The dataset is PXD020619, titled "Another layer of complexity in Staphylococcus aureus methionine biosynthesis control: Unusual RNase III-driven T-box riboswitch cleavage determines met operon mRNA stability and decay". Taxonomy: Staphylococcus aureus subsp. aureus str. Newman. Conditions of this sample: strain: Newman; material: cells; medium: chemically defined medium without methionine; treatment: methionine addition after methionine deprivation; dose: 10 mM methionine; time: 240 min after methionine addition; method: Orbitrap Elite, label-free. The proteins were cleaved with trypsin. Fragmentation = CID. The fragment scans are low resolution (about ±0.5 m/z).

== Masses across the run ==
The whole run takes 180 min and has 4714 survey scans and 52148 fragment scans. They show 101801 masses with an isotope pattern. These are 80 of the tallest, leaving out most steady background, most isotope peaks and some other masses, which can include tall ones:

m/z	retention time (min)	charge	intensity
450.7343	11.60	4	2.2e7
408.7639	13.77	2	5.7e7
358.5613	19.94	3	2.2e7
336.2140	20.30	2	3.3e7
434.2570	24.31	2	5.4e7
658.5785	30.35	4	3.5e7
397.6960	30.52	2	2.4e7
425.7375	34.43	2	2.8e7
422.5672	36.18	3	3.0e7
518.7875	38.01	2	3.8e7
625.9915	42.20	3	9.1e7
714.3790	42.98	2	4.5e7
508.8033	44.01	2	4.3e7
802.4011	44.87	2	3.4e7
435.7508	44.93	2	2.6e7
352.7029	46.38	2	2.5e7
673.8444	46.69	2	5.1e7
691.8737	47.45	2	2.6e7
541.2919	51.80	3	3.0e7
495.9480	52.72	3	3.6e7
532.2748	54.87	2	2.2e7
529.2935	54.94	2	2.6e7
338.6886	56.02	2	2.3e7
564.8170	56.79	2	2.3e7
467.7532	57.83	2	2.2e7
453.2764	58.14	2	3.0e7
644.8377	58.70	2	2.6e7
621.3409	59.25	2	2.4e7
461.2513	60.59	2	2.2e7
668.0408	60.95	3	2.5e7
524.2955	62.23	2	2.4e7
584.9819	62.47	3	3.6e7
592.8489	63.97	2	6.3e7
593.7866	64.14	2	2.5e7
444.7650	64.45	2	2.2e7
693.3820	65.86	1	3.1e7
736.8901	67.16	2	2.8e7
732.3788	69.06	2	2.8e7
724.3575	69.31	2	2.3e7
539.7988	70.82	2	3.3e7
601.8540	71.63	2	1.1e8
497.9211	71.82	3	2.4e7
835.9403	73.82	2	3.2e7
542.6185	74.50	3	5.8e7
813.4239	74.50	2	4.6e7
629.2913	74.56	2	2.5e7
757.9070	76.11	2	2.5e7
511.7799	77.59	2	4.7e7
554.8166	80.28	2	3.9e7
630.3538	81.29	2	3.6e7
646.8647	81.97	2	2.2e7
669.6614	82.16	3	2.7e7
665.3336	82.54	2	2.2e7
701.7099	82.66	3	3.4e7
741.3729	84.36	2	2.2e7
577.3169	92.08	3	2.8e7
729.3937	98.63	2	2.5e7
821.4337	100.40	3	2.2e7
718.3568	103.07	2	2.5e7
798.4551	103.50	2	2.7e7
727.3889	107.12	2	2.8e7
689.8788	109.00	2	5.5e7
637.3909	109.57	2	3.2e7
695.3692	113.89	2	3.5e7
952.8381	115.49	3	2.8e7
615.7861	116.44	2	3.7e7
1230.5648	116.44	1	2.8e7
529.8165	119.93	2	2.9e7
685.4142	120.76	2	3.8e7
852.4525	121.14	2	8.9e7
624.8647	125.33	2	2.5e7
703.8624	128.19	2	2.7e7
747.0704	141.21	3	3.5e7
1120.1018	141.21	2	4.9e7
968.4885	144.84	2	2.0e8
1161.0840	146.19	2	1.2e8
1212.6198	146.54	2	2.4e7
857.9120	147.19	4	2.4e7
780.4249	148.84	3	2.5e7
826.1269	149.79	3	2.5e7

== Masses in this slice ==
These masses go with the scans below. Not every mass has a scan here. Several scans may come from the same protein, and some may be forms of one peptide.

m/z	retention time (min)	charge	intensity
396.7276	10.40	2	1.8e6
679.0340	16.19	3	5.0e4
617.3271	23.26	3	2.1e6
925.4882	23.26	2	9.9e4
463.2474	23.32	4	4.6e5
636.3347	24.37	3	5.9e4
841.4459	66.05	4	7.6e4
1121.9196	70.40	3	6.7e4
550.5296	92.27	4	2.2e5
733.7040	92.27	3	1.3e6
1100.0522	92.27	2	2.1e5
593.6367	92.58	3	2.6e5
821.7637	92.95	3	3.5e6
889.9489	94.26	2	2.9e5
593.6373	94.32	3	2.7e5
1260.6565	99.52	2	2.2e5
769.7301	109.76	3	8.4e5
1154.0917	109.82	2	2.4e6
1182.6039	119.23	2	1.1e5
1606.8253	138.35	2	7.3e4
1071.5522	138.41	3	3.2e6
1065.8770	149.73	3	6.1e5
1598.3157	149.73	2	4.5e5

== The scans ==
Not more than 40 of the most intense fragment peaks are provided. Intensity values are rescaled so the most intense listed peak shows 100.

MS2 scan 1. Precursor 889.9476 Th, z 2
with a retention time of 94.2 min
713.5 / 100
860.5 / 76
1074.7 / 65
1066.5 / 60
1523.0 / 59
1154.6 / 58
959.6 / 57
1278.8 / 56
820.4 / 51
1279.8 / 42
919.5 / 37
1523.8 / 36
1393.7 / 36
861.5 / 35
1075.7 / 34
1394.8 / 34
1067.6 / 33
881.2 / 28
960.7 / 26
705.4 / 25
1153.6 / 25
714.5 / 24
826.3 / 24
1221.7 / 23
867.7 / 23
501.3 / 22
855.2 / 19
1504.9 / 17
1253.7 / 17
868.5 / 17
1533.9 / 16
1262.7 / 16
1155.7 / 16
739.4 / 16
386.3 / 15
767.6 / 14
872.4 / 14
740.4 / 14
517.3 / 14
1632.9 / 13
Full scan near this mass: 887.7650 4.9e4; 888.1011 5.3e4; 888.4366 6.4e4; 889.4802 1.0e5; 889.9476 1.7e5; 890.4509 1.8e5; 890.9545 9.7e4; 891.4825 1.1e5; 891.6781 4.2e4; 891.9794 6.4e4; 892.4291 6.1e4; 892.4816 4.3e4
Putative peptide: [Carbamidomethyl]-AKEDGFDVFPVAEAVK
Certainty: strong
Source protein: Ketol-acid reductoisomerase (NADP(+)) (ilvC, A6QIQ2)
Peak assignments:
386.3 → b3
501.3 → b4
517.3 → y5
705.4 → b6
713.5 → y7
714.5 → y7 isotope
767.6 → b14++
820.4 → b7
826.3 → y15++
860.5 → y8
861.5 → y8 isotope
881.2 → precursor-H2O++
919.5 → b8
959.6 → y9
960.7 → y9 isotope
1066.5 → b9
1067.6 → b9 isotope
1074.7 → y10
1075.7 → y10 isotope
1221.7 → y11
1262.7 → b11
1278.8 → y12
1279.8 → y12 isotope
1393.7 → y13
1394.8 → y13 isotope
1504.9 → y14-H2O
1523.0 → y14
1523.8 → y14 isotope
1533.9 → b14
1632.9 → b15

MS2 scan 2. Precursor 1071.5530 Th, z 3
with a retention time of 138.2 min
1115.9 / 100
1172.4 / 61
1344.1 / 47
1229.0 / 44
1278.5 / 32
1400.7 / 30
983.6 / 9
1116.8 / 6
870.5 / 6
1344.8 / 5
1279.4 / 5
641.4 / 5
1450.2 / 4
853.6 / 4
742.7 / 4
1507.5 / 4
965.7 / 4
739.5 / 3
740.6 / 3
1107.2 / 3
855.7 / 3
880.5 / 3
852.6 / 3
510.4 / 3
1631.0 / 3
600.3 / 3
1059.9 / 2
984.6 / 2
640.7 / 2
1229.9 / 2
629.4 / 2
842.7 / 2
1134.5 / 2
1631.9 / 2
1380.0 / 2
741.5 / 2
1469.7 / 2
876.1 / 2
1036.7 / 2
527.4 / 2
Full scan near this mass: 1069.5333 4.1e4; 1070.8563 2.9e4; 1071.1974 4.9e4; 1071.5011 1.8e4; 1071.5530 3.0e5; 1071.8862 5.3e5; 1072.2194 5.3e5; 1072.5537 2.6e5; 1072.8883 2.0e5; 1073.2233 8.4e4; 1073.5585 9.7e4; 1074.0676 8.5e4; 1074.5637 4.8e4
Putative peptide: QADVIMVLLPDEIQGDVYKNEIEPNLEK
Certainty: strong
Source protein: Ketol-acid reductoisomerase (NADP(+)) (ilvC, A6QIQ2)
Peak assignments:
510.4 → b5-NH3
527.4 → b5
600.3 → y5
641.4 → b6-NH3
739.5 → b7-H2O
870.5 → b8
983.6 → b9
984.6 → b9 isotope
1115.9 → y19++
1172.4 → y20++
1229.0 → y21++
1278.5 → y22++
1344.1 → y23++
1400.7 → y24++
1507.5 → y26++

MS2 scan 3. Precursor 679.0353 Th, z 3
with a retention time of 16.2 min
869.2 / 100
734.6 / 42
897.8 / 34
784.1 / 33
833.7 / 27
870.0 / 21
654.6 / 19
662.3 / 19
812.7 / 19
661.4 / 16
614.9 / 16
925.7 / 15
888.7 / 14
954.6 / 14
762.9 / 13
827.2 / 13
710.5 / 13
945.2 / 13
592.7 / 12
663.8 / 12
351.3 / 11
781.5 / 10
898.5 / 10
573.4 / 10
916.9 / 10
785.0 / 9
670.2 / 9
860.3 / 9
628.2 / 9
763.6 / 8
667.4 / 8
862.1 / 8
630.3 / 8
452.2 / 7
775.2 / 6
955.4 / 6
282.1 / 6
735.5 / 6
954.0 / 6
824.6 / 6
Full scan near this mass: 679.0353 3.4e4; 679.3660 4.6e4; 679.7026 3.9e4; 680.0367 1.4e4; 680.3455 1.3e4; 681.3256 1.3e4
Putative peptide: [Carbamidomethyl]-KIAVVGYGSQGHAHAQNLK
Certainty: very weak
Close rivals: K[Carbamidomethyl]IAVVGYGSQGHAHAQNLK - very weak; KIAVVGYGSQGH[Carbamidomethyl]AHAQNLK - very weak
Too few site-determining ions to place the modification firmly.
Source protein: Ketol-acid reductoisomerase (NADP(+)) (ilvC, A6QIQ2), if the peptide is right
Peak assignments (top candidate):
282.1 → b2-NH3
452.2 → b4-NH3
573.4 → y5
628.2 → b12++
654.6 → b13-H2O++
663.8 → b13++
710.5 → y6
734.6 → y14++
781.5 → y7
784.1 → y15++
824.6 → y16-H2O++
833.7 → y16++
869.2 → y17++
888.7 → b17++
925.7 → y18++
945.2 → b18++

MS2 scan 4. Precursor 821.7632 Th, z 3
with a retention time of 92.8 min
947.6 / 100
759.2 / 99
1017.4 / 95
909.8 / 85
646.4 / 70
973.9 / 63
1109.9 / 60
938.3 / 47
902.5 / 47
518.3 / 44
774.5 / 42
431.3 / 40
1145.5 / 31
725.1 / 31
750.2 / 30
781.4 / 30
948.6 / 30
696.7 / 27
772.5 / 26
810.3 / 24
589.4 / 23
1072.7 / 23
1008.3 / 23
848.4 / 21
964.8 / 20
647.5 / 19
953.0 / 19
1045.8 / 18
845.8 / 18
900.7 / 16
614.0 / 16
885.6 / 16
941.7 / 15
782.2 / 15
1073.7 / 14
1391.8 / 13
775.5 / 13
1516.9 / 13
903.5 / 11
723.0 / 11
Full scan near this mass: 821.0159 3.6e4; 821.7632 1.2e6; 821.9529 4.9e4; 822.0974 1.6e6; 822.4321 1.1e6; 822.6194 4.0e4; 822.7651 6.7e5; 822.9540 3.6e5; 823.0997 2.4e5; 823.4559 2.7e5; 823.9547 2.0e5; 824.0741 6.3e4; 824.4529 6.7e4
Putative peptide: RTFVEGSAVPSLFGIQQGASGQAR
Certainty: very strong
Source protein: Ketol-acid reductoisomerase (NADP(+)) (ilvC, A6QIQ2)
Peak assignments:
431.3 → y4
518.3 → y5
589.4 → y6
614.0 → b12-H2O++
646.4 → y7
647.5 → y7 isotope
696.7 → b13++
725.1 → b14++
750.2 → y15-H2O++
759.2 → y15++
772.5 → b15-H2O++
774.5 → y8
775.5 → y8 isotope
781.4 → b15++
845.8 → b16++
848.4 → b8
885.6 → y9-NH3
900.7 → b17-H2O++
902.5 → y9
903.5 → y9 isotope
909.8 → b17++
938.3 → b18++
947.6 → b9
948.6 → b9 isotope
964.8 → b19-H2O++
973.9 → b19++
1008.3 → b20-H2O++
1017.4 → b20++
1045.8 → b21++
1072.7 → y11
1073.7 → y11 isotope
1109.9 → b22++
1145.5 → b23++
1391.8 → b13
1516.9 → y15

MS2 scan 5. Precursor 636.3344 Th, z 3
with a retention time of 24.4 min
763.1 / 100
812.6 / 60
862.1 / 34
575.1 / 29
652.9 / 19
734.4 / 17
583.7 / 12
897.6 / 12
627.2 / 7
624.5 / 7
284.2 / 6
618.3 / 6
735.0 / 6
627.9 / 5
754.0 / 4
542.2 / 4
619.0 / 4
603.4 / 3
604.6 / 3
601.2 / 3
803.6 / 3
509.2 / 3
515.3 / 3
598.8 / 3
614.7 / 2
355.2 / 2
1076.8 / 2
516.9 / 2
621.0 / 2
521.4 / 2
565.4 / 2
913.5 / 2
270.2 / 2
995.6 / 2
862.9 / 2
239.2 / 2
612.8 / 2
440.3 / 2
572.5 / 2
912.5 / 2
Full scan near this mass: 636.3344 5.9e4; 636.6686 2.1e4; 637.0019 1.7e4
Putative peptide: IAVVGYGSQGH[Carbamidomethyl]AHAQNLK
Certainty: weak
Close rivals: IAVVGYGSQGHAH[Carbamidomethyl]AQNLK - very weak
Too few site-determining ions to place the modification firmly.
Source protein: Ketol-acid reductoisomerase (NADP(+)) (ilvC, A6QIQ2), if the peptide is right
Peak assignments (top candidate):
284.2 → b3
440.3 → b5
516.9 → y9++
542.2 → y15+++
575.1 → y16+++
603.4 → b6
624.5 → y11++
652.9 → y12++
734.4 → y13++
754.0 → y14-H2O++
763.1 → y14++
812.6 → y15++
862.1 → y16++
897.6 → y17++

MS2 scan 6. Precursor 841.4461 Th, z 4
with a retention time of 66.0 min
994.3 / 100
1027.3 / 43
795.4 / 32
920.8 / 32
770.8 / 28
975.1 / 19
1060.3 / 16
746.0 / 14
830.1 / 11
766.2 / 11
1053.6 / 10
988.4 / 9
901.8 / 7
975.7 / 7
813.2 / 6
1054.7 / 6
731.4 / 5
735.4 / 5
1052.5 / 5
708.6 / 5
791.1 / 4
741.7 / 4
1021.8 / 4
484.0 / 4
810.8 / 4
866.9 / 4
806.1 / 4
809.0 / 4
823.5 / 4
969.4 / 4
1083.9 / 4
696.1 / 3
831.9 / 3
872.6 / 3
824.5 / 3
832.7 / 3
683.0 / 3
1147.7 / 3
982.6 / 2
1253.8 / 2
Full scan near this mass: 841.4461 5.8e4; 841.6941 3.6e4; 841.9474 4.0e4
Putative peptide: IAVVGYGSQGHAHAQNLKDNGYDVVIGIRPGR picked at isotope +1
Certainty: strong
Close rivals: IAVVGYGSQGHAHAQNLKDN[Deamidated]GYDVVIGIRPGR - very weak
A deamidated peptide is hard to tell from a heavier isotope of the unmodified one.
Source protein: Ketol-acid reductoisomerase (NADP(+)) (ilvC, A6QIQ2)
Peak assignments (top candidate):
484.0 → y9++
708.6 → y13++
766.2 → y14++
795.4 → b16++
830.1 → y15++ or y23+++
920.8 → y26+++
975.1 → y27+++
994.3 → y28+++
1027.3 → y29+++
1052.5 → b11-NH3

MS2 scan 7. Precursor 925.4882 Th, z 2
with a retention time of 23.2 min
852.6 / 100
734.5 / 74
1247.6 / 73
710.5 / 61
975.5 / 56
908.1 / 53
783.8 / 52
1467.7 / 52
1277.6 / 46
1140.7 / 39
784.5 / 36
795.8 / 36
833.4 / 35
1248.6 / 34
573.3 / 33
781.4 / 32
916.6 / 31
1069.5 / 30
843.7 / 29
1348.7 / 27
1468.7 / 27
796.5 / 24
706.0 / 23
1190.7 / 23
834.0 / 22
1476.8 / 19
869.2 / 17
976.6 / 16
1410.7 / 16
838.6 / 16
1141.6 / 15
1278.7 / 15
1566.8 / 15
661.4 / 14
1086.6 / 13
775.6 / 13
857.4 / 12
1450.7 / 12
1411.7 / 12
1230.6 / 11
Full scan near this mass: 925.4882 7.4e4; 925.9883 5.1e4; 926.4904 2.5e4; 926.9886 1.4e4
Putative peptide: IAVVGYGSQGHAHAQNLK
Certainty: very strong
Source protein: Ketol-acid reductoisomerase (NADP(+)) (ilvC, A6QIQ2)
Peak assignments:
573.3 → y5
706.0 → y13++
710.5 → y6
734.5 → y14++
781.4 → y7
783.8 → y15++
833.4 → y16++
852.6 → b17++
857.4 → b9-H2O
869.2 → y17++
916.6 → precursor-H2O++
975.5 → y9
976.6 → y9 isotope
1069.5 → b11
1086.6 → y10-NH3
1140.7 → b12
1141.6 → b12 isotope
1190.7 → y11
1230.6 → y12-NH3
1247.6 → y12
1248.6 → y12 isotope
1277.6 → b13
1278.7 → b13 isotope
1348.7 → b14
1410.7 → y13
1411.7 → y13 isotope
1450.7 → y14-NH3
1467.7 → y14
1468.7 → y14 isotope
1476.8 → b15
1566.8 → y15

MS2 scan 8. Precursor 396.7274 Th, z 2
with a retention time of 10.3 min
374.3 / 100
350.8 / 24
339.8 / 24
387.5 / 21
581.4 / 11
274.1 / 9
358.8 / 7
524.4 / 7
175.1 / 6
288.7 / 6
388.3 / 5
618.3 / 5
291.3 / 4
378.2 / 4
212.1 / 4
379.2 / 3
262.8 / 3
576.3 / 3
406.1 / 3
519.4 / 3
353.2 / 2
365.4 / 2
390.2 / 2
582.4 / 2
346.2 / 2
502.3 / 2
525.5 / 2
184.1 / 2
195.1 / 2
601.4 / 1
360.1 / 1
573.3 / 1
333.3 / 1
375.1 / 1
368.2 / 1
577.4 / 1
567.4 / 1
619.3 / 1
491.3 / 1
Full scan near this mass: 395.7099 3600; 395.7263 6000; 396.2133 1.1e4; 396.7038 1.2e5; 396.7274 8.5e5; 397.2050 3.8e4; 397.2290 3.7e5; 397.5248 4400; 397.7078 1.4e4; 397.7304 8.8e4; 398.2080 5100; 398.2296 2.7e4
Putative peptide: unassigned

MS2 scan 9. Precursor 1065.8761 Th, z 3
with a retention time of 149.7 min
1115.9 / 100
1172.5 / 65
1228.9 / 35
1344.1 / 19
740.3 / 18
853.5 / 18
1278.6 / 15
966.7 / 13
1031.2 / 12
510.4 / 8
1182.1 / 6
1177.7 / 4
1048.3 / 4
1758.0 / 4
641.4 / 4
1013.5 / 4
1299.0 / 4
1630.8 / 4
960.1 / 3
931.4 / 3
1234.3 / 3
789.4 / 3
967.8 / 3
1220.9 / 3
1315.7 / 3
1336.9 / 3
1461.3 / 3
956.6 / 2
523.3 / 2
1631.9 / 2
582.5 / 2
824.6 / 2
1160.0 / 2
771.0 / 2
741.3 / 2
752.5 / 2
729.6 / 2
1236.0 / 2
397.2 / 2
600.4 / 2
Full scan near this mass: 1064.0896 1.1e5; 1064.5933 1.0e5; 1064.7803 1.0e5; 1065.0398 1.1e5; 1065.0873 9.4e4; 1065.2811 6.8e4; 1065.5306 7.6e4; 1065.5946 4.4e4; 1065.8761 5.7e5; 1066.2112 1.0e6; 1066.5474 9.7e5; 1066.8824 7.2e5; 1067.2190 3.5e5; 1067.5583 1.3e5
Against scan 2, the neutral mass is about 17.03 Da lighter. Shared peaks include that scan's y5, y19++, y20++, y21++, y22++ and y23++. Moved by the same mass: scan 2's b5 to 510.4, b8 to 853.5, b9 to 966.7.
Putative peptide: [Gln->pyro-Glu]-QADVIMVLLPDEIQGDVYKNEIEPNLEK
Certainty: strong
Source protein: Ketol-acid reductoisomerase (NADP(+)) (ilvC, A6QIQ2)
Peak assignments:
397.2 → b4
510.4 → b5
582.5 → y5-H2O
600.4 → y5
641.4 → b6
729.6 → y6
740.3 → b7
741.3 → b7 isotope
853.5 → b8
966.7 → b9
967.8 → b9 isotope
1115.9 → y19++
1172.5 → y20++
1177.7 → b21++
1228.9 → y21++
1234.3 → b22++
1278.6 → y22++
1344.1 → y23++
1630.8 → y14-NH3
1631.9 → y14-NH3 isotope
1758.0 → y15-H2O

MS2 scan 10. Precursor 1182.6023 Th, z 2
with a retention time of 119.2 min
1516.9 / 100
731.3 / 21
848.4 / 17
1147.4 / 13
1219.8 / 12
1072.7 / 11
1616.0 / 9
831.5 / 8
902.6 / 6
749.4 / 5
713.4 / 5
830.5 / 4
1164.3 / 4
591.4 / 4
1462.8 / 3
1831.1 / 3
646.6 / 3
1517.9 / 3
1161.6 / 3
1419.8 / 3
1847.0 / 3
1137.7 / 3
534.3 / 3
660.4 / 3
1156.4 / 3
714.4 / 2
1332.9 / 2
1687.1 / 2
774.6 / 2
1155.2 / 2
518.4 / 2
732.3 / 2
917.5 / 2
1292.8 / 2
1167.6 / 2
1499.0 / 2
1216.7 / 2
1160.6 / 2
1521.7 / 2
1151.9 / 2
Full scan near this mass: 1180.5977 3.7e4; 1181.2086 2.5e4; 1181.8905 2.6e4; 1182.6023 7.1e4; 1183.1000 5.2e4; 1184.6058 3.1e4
Relative to scan 4, this peptide measures about 99.08 Da lighter. Shared peaks include scan 4's y5, y7, y8, y9, y11 and y15. Moved by the same mass: that scan's b8 to 749.4 (b7 here), b9 to 848.4 (b8 here), b13 to 1292.8 (b12 here).
Putative peptide: [Carbamidomethyl]-TFVEGSAVPSLFGIQQGASGQAR
Certainty: weak
Close rivals: TFVE[Carbamidomethyl]GSAVPSLFGIQQGASGQAR - very weak
Too few site-determining ions to place the modification firmly.
Source protein: Ketol-acid reductoisomerase (NADP(+)) (ilvC, A6QIQ2), if the peptide is right
Peak assignments (top candidate):
518.4 → y5
534.3 → b4
591.4 → b5
646.6 → y7
660.4 → b6-H2O
731.3 → b7-H2O
732.3 → b7-H2O isotope
749.4 → b7
774.6 → y8
830.5 → b8-H2O
831.5 → b8-NH3
848.4 → b8
902.6 → y9
1072.7 → y11
1219.8 → y12
1292.8 → b12
1332.9 → y13
1419.8 → y14
1462.8 → b14
1499.0 → y15-H2O
1516.9 → y15
1517.9 → y15 isotope
1616.0 → y16
1687.1 → y17
1831.1 → y19
1847.0 → b18

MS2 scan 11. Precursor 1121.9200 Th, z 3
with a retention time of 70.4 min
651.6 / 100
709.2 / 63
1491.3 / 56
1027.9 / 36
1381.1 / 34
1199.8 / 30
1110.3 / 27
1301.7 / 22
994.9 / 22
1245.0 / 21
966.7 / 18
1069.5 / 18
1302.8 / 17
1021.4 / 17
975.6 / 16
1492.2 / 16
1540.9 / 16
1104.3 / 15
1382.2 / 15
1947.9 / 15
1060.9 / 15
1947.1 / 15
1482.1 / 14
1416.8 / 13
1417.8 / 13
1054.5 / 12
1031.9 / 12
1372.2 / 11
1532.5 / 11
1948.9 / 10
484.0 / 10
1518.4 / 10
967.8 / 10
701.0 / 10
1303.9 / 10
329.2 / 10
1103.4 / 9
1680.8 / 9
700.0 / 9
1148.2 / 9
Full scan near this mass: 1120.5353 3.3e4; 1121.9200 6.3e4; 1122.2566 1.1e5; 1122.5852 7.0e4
Putative peptide: IAVVGYGSQGHAHAQNLKDN[Deamidated]GYDVVIGIRPGR picked at isotope +1
Certainty: weak
Source protein: Ketol-acid reductoisomerase (NADP(+)) (ilvC, A6QIQ2), if the peptide is right
Peak assignments:
329.2 → y3
484.0 → y9++
651.6 → y12++
709.2 → y13++
966.7 → y9
967.8 → y9 isotope
1031.9 → b20++
1069.5 → b11
1103.4 → y20-H2O++
1245.0 → y23++
1301.7 → y12
1302.8 → y12 isotope
1372.2 → y26-NH3++ or y26-H2O++
1381.1 → y26++
1416.8 → y13
1417.8 → y13 isotope
1947.1 → b19
1947.9 → b19 isotope

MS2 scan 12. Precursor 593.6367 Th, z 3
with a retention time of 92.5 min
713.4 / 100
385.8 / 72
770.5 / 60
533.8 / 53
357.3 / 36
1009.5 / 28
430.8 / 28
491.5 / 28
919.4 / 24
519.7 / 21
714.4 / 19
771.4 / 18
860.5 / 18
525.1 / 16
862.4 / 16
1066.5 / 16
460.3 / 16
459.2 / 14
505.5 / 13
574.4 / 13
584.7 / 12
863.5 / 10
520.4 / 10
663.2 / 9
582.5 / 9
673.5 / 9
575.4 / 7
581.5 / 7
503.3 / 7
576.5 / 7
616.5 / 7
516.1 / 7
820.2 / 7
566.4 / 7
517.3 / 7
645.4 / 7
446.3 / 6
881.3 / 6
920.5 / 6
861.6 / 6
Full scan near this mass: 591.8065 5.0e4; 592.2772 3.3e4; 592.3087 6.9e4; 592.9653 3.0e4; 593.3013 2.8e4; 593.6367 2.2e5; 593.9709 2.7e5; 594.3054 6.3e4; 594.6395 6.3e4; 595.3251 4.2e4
Putative peptide: [Carbamidomethyl]-AKEDGFDVFPVAEAVK
Certainty: very weak
Close rivals: AKEDGFD[Carbamidomethyl]VFPVAEAVK - very weak; AK[Carbamidomethyl]EDGFDVFPVAEAVK - very weak
Too few site-determining ions to place the modification firmly.
Source protein: Ketol-acid reductoisomerase (NADP(+)) (ilvC, A6QIQ2), if the peptide is right
Peak assignments (top candidate):
357.3 → y7++
430.8 → y8++
446.3 → y4
460.3 → b8++
533.8 → b9++
582.5 → b10++
616.5 → y6
713.4 → y7
714.4 → y7 isotope
820.2 → b7
860.5 → y8
861.6 → y8 isotope
919.4 → b8
920.5 → b8 isotope
1066.5 → b9

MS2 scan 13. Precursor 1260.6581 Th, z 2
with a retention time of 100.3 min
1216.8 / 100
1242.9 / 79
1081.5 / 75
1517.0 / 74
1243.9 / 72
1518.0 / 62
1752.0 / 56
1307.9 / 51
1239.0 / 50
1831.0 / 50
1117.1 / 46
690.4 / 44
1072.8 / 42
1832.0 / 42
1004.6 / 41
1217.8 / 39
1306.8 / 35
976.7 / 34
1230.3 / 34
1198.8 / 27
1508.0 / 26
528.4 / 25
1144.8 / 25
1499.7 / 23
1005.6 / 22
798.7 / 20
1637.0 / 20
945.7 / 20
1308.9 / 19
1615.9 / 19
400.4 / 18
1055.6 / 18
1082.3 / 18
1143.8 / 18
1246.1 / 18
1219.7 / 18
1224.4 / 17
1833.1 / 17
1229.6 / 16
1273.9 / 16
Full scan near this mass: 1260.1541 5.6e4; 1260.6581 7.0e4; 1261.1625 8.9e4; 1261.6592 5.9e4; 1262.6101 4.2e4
Putative peptide: [Carbamidomethyl]-RTFVEGSAVPSLFGIQQGASGQAR
Certainty: very weak
Source protein: Ketol-acid reductoisomerase (NADP(+)) (ilvC, A6QIQ2), if the peptide is right
Peak assignments:
690.4 → b5
976.7 → a9
1004.6 → b9
1005.6 → b9 isotope
1055.6 → y11-NH3
1072.8 → y11
1219.7 → y12
1499.7 → y15-NH3
1517.0 → y15
1518.0 → y15 isotope
1615.9 → y16
1831.0 → y19
1832.0 → y19 isotope

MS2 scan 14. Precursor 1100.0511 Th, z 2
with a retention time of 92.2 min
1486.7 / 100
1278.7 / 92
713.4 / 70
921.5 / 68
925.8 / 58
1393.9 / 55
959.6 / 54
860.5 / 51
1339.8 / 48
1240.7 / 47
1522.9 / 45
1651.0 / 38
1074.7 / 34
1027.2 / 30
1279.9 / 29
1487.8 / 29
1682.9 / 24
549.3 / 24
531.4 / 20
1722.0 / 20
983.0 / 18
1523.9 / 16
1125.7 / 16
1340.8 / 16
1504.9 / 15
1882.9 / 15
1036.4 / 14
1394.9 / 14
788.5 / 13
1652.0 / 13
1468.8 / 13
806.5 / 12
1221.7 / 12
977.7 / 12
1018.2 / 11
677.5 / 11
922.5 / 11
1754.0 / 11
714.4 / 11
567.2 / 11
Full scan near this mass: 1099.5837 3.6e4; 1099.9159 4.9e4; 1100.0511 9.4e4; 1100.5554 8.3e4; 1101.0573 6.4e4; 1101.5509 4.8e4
Relative to scan 1, the neutral mass is about 420.21 Da heavier. Recurring here: scan 1's y7, y8, y9, y10, y11, y12, y13 and y14. Moved by the same mass: that scan's b3 to 806.5 (b7 here), b4 to 921.5 (b8 here), b6 to 1125.7 (b10 here), b7 to 1240.7 (b11 here), b8 to 1339.8 (b12 here).
Putative peptide: SFDKAKEDGFDVFPVAEAVK
Certainty: very strong
Source protein: Ketol-acid reductoisomerase (NADP(+)) (ilvC, A6QIQ2)
Peak assignments:
531.4 → b5-H2O
549.3 → b5
677.5 → b6
713.4 → y7
714.4 → y7 isotope
788.5 → b7-H2O
806.5 → b7
860.5 → y8
921.5 → b8
922.5 → b8 isotope
925.8 → y17++
959.6 → y9
977.7 → b18++
983.0 → y18++
1027.2 → b19++
1074.7 → y10
1125.7 → b10
1221.7 → y11
1240.7 → b11
1278.7 → y12
1279.9 → y12 isotope
1339.8 → b12
1340.8 → b12 isotope
1393.9 → y13
1394.9 → y13 isotope
1468.8 → b13-H2O
1486.7 → b13
1487.8 → b13 isotope
1504.9 → y14-H2O
1522.9 → y14
1523.9 → y14 isotope
1651.0 → y15
1652.0 → y15 isotope
1682.9 → b15
1722.0 → y16
1754.0 → b16
1882.9 → b17

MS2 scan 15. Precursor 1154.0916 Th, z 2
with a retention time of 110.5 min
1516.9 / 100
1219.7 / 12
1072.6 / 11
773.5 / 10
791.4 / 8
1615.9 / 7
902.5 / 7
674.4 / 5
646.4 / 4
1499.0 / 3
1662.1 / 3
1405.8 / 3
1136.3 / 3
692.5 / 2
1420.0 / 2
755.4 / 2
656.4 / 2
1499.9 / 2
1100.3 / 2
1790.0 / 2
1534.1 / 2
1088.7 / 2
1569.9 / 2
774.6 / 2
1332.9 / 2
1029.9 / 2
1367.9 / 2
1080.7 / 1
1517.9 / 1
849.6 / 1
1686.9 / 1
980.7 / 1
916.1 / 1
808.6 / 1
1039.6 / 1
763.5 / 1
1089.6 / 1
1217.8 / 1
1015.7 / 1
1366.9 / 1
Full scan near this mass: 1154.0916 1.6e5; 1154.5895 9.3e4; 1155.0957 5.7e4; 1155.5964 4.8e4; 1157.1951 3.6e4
Compared with scan 4, this peptide measures about 156.10 Da lighter. Shared peaks include scan 4's y7, y9, y11 and y15. Shifted by that mass: scan 4's b8 to 692.5 (b7 here), b9 to 791.4 (b8 here).
Putative peptide: TFVEGSAVPSLFGIQQGASGQAR
Certainty: very strong
Source protein: Ketol-acid reductoisomerase (NADP(+)) (ilvC, A6QIQ2)
Peak assignments:
646.4 → y7
674.4 → b7-H2O
692.5 → b7
773.5 → b8-H2O
791.4 → b8
902.5 → y9
1072.6 → y11
1088.7 → b11
1089.6 → b11 isotope
1219.7 → y12
1405.8 → b14
1420.0 → y14
1499.0 → y15-H2O
1516.9 → y15
1517.9 → y15 isotope
1534.1 → b15
1615.9 → y16
1662.1 → b16
1790.0 → b18

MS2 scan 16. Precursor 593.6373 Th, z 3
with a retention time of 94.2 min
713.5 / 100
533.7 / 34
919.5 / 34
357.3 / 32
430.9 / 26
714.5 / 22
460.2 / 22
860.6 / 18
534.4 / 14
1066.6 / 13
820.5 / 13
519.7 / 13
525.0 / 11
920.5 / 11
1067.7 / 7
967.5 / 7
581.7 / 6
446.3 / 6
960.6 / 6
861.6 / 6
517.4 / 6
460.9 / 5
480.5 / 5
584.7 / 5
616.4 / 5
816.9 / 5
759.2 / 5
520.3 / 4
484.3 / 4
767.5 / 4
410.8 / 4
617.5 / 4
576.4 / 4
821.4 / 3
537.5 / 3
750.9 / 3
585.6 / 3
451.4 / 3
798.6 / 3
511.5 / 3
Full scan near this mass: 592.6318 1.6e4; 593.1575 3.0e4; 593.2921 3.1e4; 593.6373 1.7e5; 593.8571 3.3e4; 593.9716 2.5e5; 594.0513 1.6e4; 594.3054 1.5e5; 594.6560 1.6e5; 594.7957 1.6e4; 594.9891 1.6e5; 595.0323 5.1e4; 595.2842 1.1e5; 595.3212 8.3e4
Putative peptide: [Carbamidomethyl]-AKEDGFDVFPVAEAVK
Certainty: very weak
Close rivals: AK[Carbamidomethyl]EDGFDVFPVAEAVK - very weak; AKED[Carbamidomethyl]GFDVFPVAEAVK - very weak; AKE[Carbamidomethyl]DGFDVFPVAEAVK - very weak
Too few site-determining ions to place the modification firmly.
Source protein: Ketol-acid reductoisomerase (NADP(+)) (ilvC, A6QIQ2), if the peptide is right
Peak assignments (top candidate):
357.3 → y7++
410.8 → b7++
430.9 → y8++
446.3 → y4
460.2 → b8++
480.5 → y9++
484.3 → b4-NH3
517.4 → y5
525.0 → b9-H2O++
533.7 → b9++
616.4 → y6
713.5 → y7
714.5 → y7 isotope
767.5 → b14++
820.5 → b7
821.4 → b7 isotope
860.6 → y8
861.6 → y8 isotope
919.5 → b8
920.5 → b8 isotope
1066.6 → b9
1067.7 → b9 isotope

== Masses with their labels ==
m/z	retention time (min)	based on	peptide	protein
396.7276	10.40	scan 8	unlabelled	-
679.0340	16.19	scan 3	[Carbamidomethyl]-KIAVVGYGSQGHAHAQNLK (only a guess)	ilvC, if the peptide is right
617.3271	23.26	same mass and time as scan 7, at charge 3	IAVVGYGSQGHAHAQNLK	ilvC
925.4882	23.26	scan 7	IAVVGYGSQGHAHAQNLK	ilvC
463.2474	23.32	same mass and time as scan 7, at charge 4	IAVVGYGSQGHAHAQNLK	ilvC
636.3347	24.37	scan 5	IAVVGYGSQGH[Carbamidomethyl]AHAQNLK (only a guess)	ilvC, if the peptide is right
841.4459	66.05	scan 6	IAVVGYGSQGHAHAQNLKDNGYDVVIGIRPGR picked at isotope +1	ilvC
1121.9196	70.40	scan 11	IAVVGYGSQGHAHAQNLKDN[Deamidated]GYDVVIGIRPGR picked at isotope +1 (uncertain)	ilvC, if the peptide is right
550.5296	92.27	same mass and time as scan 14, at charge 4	SFDKAKEDGFDVFPVAEAVK	ilvC
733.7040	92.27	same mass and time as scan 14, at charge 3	SFDKAKEDGFDVFPVAEAVK	ilvC
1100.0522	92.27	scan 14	SFDKAKEDGFDVFPVAEAVK	ilvC
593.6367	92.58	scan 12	[Carbamidomethyl]-AKEDGFDVFPVAEAVK (only a guess)	ilvC, if the peptide is right
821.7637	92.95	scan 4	RTFVEGSAVPSLFGIQQGASGQAR	ilvC
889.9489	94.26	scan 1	[Carbamidomethyl]-AKEDGFDVFPVAEAVK	ilvC
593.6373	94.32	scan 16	[Carbamidomethyl]-AKEDGFDVFPVAEAVK (only a guess)	ilvC, if the peptide is right
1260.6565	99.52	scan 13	[Carbamidomethyl]-RTFVEGSAVPSLFGIQQGASGQAR (only a guess)	ilvC, if the peptide is right
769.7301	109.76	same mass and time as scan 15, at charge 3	TFVEGSAVPSLFGIQQGASGQAR	ilvC
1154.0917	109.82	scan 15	TFVEGSAVPSLFGIQQGASGQAR	ilvC
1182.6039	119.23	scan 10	[Carbamidomethyl]-TFVEGSAVPSLFGIQQGASGQAR (uncertain)	ilvC, if the peptide is right
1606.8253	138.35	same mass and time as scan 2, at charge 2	QADVIMVLLPDEIQGDVYKNEIEPNLEK	ilvC
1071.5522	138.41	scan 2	QADVIMVLLPDEIQGDVYKNEIEPNLEK	ilvC
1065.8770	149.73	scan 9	[Gln->pyro-Glu]-QADVIMVLLPDEIQGDVYKNEIEPNLEK	ilvC
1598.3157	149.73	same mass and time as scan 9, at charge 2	[Gln->pyro-Glu]-QADVIMVLLPDEIQGDVYKNEIEPNLEK	ilvC

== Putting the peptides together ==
- Scans 1, 2, 4, 6, 7, 9, 14 and 15: 7 peptides of Ketol-acid reductoisomerase (NADP(+)) (ilvC, A6QIQ2). These scans cover residues 20-99 and 138-161 of its 334 residues. Scans 3, 5, 10, 11, 12, 13 and 16 may belong here too.